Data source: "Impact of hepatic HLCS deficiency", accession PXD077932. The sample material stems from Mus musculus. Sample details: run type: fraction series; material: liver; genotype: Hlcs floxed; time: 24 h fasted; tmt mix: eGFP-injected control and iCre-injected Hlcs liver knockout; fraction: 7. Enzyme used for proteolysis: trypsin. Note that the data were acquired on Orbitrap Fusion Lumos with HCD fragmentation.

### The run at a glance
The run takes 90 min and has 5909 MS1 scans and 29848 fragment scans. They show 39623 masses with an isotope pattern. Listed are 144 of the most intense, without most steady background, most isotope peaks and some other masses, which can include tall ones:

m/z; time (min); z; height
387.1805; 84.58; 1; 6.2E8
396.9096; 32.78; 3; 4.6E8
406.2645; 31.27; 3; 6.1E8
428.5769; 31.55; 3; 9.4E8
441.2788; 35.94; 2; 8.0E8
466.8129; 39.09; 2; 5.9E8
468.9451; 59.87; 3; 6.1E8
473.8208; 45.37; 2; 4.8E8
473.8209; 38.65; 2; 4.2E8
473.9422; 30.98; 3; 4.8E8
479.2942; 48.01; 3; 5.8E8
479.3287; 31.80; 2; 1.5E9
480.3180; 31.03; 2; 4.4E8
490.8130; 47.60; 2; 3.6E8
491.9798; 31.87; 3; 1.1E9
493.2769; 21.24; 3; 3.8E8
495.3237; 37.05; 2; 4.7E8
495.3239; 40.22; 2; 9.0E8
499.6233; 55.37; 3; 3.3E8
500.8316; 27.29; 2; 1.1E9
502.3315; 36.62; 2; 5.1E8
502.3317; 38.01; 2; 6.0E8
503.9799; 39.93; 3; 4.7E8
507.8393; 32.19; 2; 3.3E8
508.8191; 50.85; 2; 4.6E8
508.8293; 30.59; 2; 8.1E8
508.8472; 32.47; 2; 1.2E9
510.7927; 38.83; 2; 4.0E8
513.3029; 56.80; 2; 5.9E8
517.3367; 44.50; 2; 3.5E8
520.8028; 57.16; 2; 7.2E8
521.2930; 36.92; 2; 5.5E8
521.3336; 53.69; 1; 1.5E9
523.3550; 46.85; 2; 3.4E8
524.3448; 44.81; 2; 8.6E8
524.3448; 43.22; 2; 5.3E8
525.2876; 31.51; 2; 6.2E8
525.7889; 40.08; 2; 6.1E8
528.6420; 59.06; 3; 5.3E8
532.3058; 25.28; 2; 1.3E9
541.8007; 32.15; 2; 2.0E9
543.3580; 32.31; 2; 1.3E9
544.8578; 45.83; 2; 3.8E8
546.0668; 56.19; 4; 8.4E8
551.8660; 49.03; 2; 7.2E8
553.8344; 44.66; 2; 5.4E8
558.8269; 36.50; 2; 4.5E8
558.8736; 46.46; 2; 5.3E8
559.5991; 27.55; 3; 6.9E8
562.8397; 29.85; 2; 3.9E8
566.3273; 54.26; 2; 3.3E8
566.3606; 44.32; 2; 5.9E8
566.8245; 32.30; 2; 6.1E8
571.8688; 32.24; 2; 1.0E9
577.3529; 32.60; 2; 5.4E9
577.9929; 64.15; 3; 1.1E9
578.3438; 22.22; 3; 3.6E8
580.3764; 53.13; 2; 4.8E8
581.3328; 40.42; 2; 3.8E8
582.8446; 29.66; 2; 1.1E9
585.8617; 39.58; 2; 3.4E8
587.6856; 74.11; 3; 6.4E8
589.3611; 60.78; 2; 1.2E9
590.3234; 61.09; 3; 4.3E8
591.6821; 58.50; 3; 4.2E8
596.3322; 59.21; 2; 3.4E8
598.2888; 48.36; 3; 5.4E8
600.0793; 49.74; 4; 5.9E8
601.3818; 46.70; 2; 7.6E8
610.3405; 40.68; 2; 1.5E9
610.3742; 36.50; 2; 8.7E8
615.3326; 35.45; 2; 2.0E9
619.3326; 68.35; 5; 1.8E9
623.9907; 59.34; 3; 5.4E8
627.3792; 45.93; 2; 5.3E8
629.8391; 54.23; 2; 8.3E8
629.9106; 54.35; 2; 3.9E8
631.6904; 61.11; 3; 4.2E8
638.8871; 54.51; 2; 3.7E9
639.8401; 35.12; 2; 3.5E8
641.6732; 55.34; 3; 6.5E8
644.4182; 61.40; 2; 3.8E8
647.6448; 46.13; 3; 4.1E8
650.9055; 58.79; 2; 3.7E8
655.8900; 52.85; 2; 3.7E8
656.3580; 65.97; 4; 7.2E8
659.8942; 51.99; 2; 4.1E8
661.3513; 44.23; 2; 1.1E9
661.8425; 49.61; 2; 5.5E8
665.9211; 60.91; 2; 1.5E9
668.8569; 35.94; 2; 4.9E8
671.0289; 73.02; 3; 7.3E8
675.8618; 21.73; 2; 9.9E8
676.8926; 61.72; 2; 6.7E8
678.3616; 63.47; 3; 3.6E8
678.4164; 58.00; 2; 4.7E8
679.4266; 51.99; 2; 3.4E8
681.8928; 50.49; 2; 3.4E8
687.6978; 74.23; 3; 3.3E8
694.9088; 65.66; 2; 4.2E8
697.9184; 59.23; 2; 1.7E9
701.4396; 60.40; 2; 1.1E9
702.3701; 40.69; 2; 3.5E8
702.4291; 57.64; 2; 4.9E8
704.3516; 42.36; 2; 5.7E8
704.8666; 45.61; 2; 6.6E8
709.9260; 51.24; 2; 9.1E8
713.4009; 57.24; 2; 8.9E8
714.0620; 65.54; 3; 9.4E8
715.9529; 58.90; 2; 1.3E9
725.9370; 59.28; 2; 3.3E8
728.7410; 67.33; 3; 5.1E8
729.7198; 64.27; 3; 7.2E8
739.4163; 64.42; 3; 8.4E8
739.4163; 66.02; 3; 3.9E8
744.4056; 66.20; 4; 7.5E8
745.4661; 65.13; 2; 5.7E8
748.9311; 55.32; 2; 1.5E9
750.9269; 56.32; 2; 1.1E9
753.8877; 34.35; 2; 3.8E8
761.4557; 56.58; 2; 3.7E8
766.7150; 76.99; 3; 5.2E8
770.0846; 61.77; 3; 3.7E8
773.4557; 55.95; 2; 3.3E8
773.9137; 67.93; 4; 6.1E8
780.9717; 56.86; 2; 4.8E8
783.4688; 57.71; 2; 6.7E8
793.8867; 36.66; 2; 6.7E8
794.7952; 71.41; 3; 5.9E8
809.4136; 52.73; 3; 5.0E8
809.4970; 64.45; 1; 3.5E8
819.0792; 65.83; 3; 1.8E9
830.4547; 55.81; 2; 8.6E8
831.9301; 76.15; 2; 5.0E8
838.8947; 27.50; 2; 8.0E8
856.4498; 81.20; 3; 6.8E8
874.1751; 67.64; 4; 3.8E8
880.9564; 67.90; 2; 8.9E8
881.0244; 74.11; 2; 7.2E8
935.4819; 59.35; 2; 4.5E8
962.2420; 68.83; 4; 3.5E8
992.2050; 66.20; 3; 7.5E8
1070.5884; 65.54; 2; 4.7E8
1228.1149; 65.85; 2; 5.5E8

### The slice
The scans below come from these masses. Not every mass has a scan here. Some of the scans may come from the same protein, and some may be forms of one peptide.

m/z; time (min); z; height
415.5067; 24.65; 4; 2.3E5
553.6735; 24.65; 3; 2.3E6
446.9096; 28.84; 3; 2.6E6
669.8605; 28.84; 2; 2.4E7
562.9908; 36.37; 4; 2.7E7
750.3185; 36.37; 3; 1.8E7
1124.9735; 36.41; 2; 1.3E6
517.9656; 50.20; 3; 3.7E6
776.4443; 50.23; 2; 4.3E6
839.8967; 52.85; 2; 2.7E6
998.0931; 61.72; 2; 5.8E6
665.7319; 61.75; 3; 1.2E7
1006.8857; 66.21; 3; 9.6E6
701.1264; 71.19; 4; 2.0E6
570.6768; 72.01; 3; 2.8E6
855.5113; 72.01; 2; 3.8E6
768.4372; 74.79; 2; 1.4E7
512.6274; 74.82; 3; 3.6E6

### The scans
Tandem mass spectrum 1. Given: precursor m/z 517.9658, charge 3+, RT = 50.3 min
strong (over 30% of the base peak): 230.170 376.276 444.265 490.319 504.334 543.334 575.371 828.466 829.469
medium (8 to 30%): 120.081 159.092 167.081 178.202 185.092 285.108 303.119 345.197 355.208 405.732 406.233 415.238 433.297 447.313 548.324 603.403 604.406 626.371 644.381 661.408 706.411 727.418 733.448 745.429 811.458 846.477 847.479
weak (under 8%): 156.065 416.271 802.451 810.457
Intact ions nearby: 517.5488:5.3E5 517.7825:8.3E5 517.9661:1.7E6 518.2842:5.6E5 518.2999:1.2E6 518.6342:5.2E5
Fragment annotation: y1 at 376.276 | y2 at 447.313 | y3 at 504.334 | y4 at 575.371 | y5 at 706.411 | b1 at 345.197 | b2 at 444.265 | b3 at 543.334 | b4 at 644.381 | b5 at 745.429 | b6 at 846.477 | b4-H2O at 626.371 | b5-H2O at 727.418 | b6-H2O at 828.466 | a2 at 416.271 | whole tag at 230.170
ID: (tmt)-DVVTTTMAGAK(tmt)
Probability correct: 0.99

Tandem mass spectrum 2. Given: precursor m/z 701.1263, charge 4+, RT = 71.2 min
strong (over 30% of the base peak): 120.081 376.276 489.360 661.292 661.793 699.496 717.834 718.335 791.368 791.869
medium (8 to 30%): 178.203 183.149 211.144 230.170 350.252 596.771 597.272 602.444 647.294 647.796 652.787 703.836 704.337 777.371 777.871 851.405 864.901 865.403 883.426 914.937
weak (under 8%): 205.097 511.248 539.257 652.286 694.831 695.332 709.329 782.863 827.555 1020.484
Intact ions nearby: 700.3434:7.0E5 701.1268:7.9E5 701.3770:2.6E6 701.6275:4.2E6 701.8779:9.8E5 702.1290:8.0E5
Fragment annotation: y1 at 376.276 | y2 at 489.360 | y3 at 602.444 | y4 at 699.496 | y4++ at 350.252 | y6 at 827.555 | b8 at 883.426 | b9 at 1020.484 | b10++ at 539.257 | b11++ at 596.771 | b12++ at 661.292 | b13++ at 717.834 | b14++ at 791.368 | b15++ at 864.901 | b12-H2O++ at 652.286 | internal PL-CO at 183.149 | internal FG at 205.097 | internal PL at 211.144 | F immonium at 120.081 | whole tag at 230.170 | b11++ 13C at 597.272 | b12-H2O++ 13C at 652.787 | b12++ 13C at 661.793 | b13++ 13C at 718.335
ID: RPQTVEGDHGDEIFFVFGAPLLK(tmt)
Probability correct: 0.99

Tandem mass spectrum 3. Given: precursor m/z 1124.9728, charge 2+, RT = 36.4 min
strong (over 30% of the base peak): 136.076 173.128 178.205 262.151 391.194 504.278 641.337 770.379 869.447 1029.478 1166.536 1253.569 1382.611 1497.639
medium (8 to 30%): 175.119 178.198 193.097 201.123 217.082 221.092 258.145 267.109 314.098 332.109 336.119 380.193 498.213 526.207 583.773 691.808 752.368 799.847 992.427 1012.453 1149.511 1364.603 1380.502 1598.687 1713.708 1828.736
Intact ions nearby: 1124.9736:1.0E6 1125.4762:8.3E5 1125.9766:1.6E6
Fragment annotation: y1 at 175.119 | y2 at 262.151 | y3 at 391.194 | y4 at 504.278 | y5 at 641.337 | y6 at 770.379 | y7 at 869.447 | y8 at 1029.478 | y9 at 1166.536 | y9++ at 583.773 | y10 at 1253.569 | y11 at 1382.611 | y11++ at 691.808 | y12 at 1497.639 | y13 at 1598.687 | y13++ at 799.847 | y14 at 1713.708 | y15 at 1828.736 | b2 at 201.123 | b3 at 258.145 | b12 at 1380.502 | y6-H2O at 752.368 | y8-NH3 at 1012.453 | y9-NH3 at 1149.511 | y11-H2O at 1364.603 | a2 at 173.128 | internal GY-CO at 193.097 | internal DT at 217.082 | internal GY at 221.092 | internal EH at 267.109 | internal DDT-H2O at 314.098 | internal DDT at 332.109 | internal GYD at 336.119 | internal EHI at 380.193 | internal HC(cam)VE at 526.207 | Y immonium at 136.076
ID: SIGYDDTDESHC(cam)VEHIESR
Probability correct: 0.99

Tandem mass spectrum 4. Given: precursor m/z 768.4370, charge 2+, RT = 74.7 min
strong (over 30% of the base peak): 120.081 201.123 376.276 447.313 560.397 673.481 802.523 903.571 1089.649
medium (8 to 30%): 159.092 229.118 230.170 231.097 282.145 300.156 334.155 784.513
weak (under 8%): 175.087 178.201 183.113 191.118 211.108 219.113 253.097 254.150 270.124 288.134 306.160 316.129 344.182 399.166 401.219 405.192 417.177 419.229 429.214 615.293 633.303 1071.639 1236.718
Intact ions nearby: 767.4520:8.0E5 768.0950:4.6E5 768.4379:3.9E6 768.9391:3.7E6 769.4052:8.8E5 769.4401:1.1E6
Fragment annotation: y1 at 376.276 | y2 at 447.313 | y3 at 560.397 | y4 at 673.481 | y5 at 802.523 | y6 at 903.571 | y7 at 1089.649 | y8 at 1236.718 | b2 at 229.118 | b3 at 300.156 | b5 at 633.303 | y5-H2O at 784.513 | y7-H2O at 1071.639 | b2-H2O at 211.108 | b3-H2O at 282.145 | b4-H2O at 429.214 | b5-H2O at 615.293 | a2 at 201.123 | internal AF-CO at 191.118 | internal AF at 219.113 | internal TE at 231.097 | internal WT-H2O at 270.124 | internal WT at 288.134 | internal FW-CO at 306.160 | internal FW at 334.155 | internal TEL at 344.182 | internal WTE-H2O at 399.166 | internal AFW at 405.192 | internal WTE at 417.177 | F immonium at 120.081 | W immonium at 159.092 | whole tag at 230.170
ID: EVAFWTELLAK(tmt)
Probability correct: 0.99

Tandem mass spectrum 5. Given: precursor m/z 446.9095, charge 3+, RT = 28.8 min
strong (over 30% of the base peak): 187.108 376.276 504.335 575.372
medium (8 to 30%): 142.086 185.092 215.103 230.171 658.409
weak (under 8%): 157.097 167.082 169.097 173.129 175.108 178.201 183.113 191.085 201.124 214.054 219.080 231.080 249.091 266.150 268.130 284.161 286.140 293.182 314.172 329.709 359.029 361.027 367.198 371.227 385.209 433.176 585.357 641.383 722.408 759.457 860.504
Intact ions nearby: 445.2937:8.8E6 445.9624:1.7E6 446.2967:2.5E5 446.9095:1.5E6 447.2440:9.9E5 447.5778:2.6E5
Relative to scan 1, this peptide measures about 213.17 Da lighter. Recurring here: scan 1's y1, y3 and y4.
Fragment annotation: y1 at 376.276 | y3 at 504.335 | y4 at 575.372 | y5 at 722.408 | b2 at 215.103 | b3 at 314.172 | y5-CH4SO at 658.409 | y6-CH4SO at 759.457 | y7-CH4SO at 860.504 | a2 at 187.108 | internal VT-CO at 173.129 | internal VT-H2O at 183.113 | internal M(ox)A-CO at 191.085 | internal VT at 201.124 | internal M(ox)A at 219.080 | internal TM(ox)-H2O at 231.080 | internal TM(ox) at 249.091 | whole tag at 230.171
ID: DVVTTTM(ox)AGAK(tmt)
Probability correct: 0.99

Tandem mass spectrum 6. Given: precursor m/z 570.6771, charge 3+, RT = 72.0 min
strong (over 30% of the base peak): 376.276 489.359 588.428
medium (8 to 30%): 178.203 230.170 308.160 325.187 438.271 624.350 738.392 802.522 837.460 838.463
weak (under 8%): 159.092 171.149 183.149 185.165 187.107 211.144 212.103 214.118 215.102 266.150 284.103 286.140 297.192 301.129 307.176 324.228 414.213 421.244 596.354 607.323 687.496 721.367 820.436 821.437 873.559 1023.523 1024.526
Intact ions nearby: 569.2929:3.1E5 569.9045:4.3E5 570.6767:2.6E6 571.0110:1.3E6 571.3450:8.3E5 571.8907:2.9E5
Fragment annotation: y1 at 376.276 | y2 at 489.359 | y3 at 588.428 | y4 at 687.496 | y5 at 802.522 | y6 at 873.559 | b2 at 212.103 | b3 at 325.187 | b4 at 438.271 | b5 at 624.350 | b6 at 738.392 | b7 at 837.460 | b9 at 1023.523 | b3-H2O at 307.176 | b3-NH3 at 308.160 | b4-NH3 at 421.244 | b5-NH3 at 607.323 | b6-NH3 at 721.367 | b7-NH3 at 820.436 | a3 at 297.192 | a5 at 596.354 | internal PI-CO at 183.149 | internal DV-CO at 187.107 | internal PI at 211.144 | internal NV at 214.118 | internal DV at 215.102 | internal VAD at 286.140 | internal WN at 301.129 | internal PIL at 324.228 | internal LWN at 414.213 | W immonium at 159.092 | whole tag at 230.170 | b7 13C at 838.463
ID: NPILWNVADVVIK(tmt)
Probability correct: 0.99

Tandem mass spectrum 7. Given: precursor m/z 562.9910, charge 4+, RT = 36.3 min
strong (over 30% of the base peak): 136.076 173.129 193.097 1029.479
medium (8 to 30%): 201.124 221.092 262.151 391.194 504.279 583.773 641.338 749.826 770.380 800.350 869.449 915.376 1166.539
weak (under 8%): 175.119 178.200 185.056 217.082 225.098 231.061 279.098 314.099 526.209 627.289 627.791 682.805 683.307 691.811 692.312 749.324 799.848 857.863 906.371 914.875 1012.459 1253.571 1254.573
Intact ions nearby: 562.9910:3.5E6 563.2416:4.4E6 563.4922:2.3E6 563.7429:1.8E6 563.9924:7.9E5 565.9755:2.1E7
The same neutral mass as scan 3, at another charge and at about the same time. The peaks in common include that scan's y6, y7, y8, y9, y9++, y10, y11++ and y13++.
Fragment annotation: y1 at 175.119 | y2 at 262.151 | y3 at 391.194 | y4 at 504.279 | y5 at 641.338 | y6 at 770.380 | y7 at 869.449 | y8 at 1029.479 | y9 at 1166.539 | y9++ at 583.773 | y10 at 1253.571 | y10++ at 627.289 | y11++ at 691.811 | y12++ at 749.324 | y13++ at 799.848 | y15++ at 914.875 | b2 at 201.124 | y8-NH3 at 1012.459 | y11-H2O++ at 682.805 | a2 at 173.129 | internal GY-CO at 193.097 | internal DT at 217.082 | internal GY at 221.092 | internal SH at 225.098 | internal DD at 231.061 | internal YD at 279.098 | internal HC(cam)VE at 526.209 | Y immonium at 136.076 | y10++ 13C at 627.791 | y11-H2O++ 13C at 683.307 | y11++ 13C at 692.312 | y10 13C at 1254.573
ID: SIGYDDTDESHC(cam)VEHIESR
Probability correct: 0.99

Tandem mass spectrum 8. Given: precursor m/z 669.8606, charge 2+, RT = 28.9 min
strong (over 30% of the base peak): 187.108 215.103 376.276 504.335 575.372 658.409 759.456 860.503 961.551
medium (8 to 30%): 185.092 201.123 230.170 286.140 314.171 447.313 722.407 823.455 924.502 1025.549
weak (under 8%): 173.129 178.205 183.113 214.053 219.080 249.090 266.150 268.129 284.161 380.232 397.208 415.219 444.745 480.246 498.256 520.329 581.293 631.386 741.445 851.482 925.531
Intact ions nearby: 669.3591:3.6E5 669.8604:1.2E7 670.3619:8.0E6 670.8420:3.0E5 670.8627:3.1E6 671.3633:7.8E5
The same neutral mass as scan 5, at another charge and at about the same time. Recurring here: scan 5's b2, b3, y1, y3, y4 and y5.
Fragment annotation: y1 at 376.276 | y2 at 447.313 | y3 at 504.335 | y4 at 575.372 | y5 at 722.407 | y6 at 823.455 | y7 at 924.502 | y8 at 1025.549 | b2 at 215.103 | b3 at 314.171 | b4 at 415.219 | y5-CH4SO at 658.409 | y6-CH4SO at 759.456 | y7-CH4SO at 860.503 | y8-CH4SO at 961.551 | b4-H2O at 397.208 | b5-H2O at 498.256 | a2 at 187.108 | internal VT-CO at 173.129 | internal VT-H2O at 183.113 | internal VT at 201.123 | internal M(ox)A at 219.080 | internal TM(ox) at 249.090 | whole tag at 230.170
ID: DVVTTTM(ox)AGAK(tmt)
Probability correct: 0.99

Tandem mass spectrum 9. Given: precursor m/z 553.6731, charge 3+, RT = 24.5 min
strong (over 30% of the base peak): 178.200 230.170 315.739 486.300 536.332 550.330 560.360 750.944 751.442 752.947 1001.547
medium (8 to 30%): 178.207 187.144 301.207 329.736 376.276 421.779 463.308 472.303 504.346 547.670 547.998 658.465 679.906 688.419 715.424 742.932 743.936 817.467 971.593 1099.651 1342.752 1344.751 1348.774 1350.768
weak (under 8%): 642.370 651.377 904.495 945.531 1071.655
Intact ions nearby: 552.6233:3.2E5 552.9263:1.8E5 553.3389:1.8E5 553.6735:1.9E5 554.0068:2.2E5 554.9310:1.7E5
Fragment annotation: y1 at 376.276 | y2 at 463.308 | y3 at 560.360 | y4 at 688.419 | y5 at 817.467 | y6 at 904.495 | y7 at 1001.547 | y8++ at 679.906 | b1 at 301.207 | b2 at 658.465 | b2++ at 329.736 | b4++ at 421.779 | b5 at 971.593 | b5++ at 486.300 | b6 at 1099.651 | b6++ at 550.330 | b8++ at 642.370 | a6 at 1071.655 | parent-H2O+++ at 547.670 | parent-NH3+++ at 547.998 | whole tag at 230.170
ID: (tmt)-AK(tmt)PSEQPSK(tmt)
Probability correct: 0.99

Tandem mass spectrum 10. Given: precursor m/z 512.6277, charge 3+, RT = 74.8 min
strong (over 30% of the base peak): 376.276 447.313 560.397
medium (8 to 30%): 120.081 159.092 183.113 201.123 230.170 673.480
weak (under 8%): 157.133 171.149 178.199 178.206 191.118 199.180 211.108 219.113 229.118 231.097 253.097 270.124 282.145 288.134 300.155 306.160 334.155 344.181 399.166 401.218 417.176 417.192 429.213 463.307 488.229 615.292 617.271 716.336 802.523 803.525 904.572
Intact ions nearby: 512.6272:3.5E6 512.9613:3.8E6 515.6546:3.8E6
The same neutral mass as scan 4, at another charge and at about the same time. Recurring here: scan 4's b2, b3, y1, y2, y3, y4 and y5.
Fragment annotation: y1 at 376.276 | y2 at 447.313 | y3 at 560.397 | y4 at 673.480 | y5 at 802.523 | b2 at 229.118 | b3 at 300.155 | b2-H2O at 211.108 | b3-H2O at 282.145 | b4-H2O at 429.213 | b5-H2O at 615.292 | b6-H2O at 716.336 | a2 at 201.123 | internal AF-CO at 191.118 | internal AF at 219.113 | internal TE at 231.097 | internal WT-H2O at 270.124 | internal WT at 288.134 | internal FW-CO at 306.160 | internal FW at 334.155 | internal TEL at 344.181 | internal WTE-H2O at 399.166 | internal WTE at 417.176 | F immonium at 120.081 | W immonium at 159.092 | whole tag at 230.170
ID: EVAFWTELLAK(tmt)
Probability correct: 0.99

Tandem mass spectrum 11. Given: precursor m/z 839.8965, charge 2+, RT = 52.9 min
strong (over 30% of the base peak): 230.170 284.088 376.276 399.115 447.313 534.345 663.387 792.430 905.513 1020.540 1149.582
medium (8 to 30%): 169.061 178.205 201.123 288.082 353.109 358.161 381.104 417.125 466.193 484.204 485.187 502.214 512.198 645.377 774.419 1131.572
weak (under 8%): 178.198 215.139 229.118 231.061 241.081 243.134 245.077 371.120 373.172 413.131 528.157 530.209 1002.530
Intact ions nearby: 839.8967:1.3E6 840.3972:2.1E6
Fragment annotation: y1 at 376.276 | y2 at 447.313 | y3 at 534.345 | y4 at 663.387 | y5 at 792.430 | y6 at 905.513 | y7 at 1020.540 | y8 at 1149.582 | b4 at 417.125 | b5 at 530.209 | y4-H2O at 645.377 | y5-H2O at 774.419 | y7-H2O at 1002.530 | y8-H2O at 1131.572 | b2-H2O at 169.061 | b3-H2O at 284.088 | b4-H2O at 399.115 | b5-H2O at 512.198 | a5 at 502.214 | internal DI-CO at 201.123 | internal IE-CO at 215.139 | internal DI at 229.118 | internal DD at 231.061 | internal IE at 243.134 | internal ED at 245.077 | internal GDD at 288.082 | internal DIE at 358.161 | whole tag at 230.170
ID: EGDDIEDIEESAK(tmt)
Probability correct: 0.99

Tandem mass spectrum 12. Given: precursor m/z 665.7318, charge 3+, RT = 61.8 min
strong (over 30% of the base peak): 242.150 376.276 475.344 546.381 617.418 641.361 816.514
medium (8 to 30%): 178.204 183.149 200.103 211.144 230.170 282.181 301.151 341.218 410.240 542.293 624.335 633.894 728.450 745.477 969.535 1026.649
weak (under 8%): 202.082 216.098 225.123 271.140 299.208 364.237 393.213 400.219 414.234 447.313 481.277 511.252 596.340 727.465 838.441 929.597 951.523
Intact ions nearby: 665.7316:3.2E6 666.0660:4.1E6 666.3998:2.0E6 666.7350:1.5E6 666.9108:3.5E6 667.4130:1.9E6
Fragment annotation: y1 at 376.276 | y2 at 475.344 | y3 at 546.381 | y4 at 617.418 | y5 at 745.477 | y6 at 816.514 | y7 at 929.597 | y8 at 1026.649 | b2 at 242.150 | b3 at 341.218 | b5 at 542.293 | b6 at 641.361 | b9 at 969.535 | y5-NH3 at 728.450 | b2-NH3 at 225.123 | b4-H2O at 410.240 | b6-NH3 at 624.335 | b9-H2O at 951.523 | internal PL-CO at 183.149 | internal AQ at 200.103 | internal SN at 202.082 | internal PL at 211.144 | internal SQ at 216.098 | internal AQA at 271.140 | internal PLA at 282.181 | internal VSN at 301.151 | internal VSNV at 400.219 | internal SNVL at 414.234 | internal PLAQA at 481.277 | whole tag at 230.170
ID: LQVSNVLSQPLAQAAVK(tmt)
Probability correct: 0.99

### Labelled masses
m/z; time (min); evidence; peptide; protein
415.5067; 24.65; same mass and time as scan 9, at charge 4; (tmt)-AK(tmt)PSEQPSK(tmt); Washc2
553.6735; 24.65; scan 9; (tmt)-AK(tmt)PSEQPSK(tmt); Washc2
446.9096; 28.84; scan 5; DVVTTTM(ox)AGAK(tmt); Plin2
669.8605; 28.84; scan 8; DVVTTTM(ox)AGAK(tmt); Plin2
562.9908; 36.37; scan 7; SIGYDDTDESHC(cam)VEHIESR; Plin2
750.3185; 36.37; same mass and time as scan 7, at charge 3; SIGYDDTDESHC(cam)VEHIESR; Plin2
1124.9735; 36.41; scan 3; SIGYDDTDESHC(cam)VEHIESR; Plin2
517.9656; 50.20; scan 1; (tmt)-DVVTTTMAGAK(tmt); Plin2
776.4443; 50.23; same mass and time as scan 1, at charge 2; (tmt)-DVVTTTMAGAK(tmt); Plin2
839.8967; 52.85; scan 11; EGDDIEDIEESAK(tmt); Washc2
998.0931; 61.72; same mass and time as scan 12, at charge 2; LQVSNVLSQPLAQAAVK(tmt); Rpn2
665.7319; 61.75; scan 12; LQVSNVLSQPLAQAAVK(tmt); Rpn2
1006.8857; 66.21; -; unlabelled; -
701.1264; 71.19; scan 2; RPQTVEGDHGDEIFFVFGAPLLK(tmt); Ces1c
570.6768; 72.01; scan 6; NPILWNVADVVIK(tmt); Rpn2
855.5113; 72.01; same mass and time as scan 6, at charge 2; NPILWNVADVVIK(tmt); Rpn2
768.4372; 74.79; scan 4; EVAFWTELLAK(tmt); Ces1c (or a close relative)
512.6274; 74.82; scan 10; EVAFWTELLAK(tmt); Ces1c (or a close relative)

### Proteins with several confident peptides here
- Scans 1, 3, 5, 7 and 8: 2 peptides of Perilipin-2 (Plin2, P43883). These scans cover residues 117-127 and 289-307 of its 425 residues.
- Scans 2, 4 and 10: 2 peptides of Carboxylesterase 1C (Ces1c, P23953). These scans cover residues 447-469 and 530-540 of its 554 residues. 1 of the peptides could also come from a close relative.
- Scans 6 and 12: 2 peptides of Dolichyl-diphosphooligosaccharide--protein glycosyltransferase subunit 2 (Rpn2, Q9DBG6). These scans cover residues 290-306 and 492-504 of its 631 residues.
- Scans 9 and 11: 2 peptides of WASH complex subunit 2 (Washc2, Q6PGL7). These scans cover residues 266-278 and 597-605 of its 1334 residues.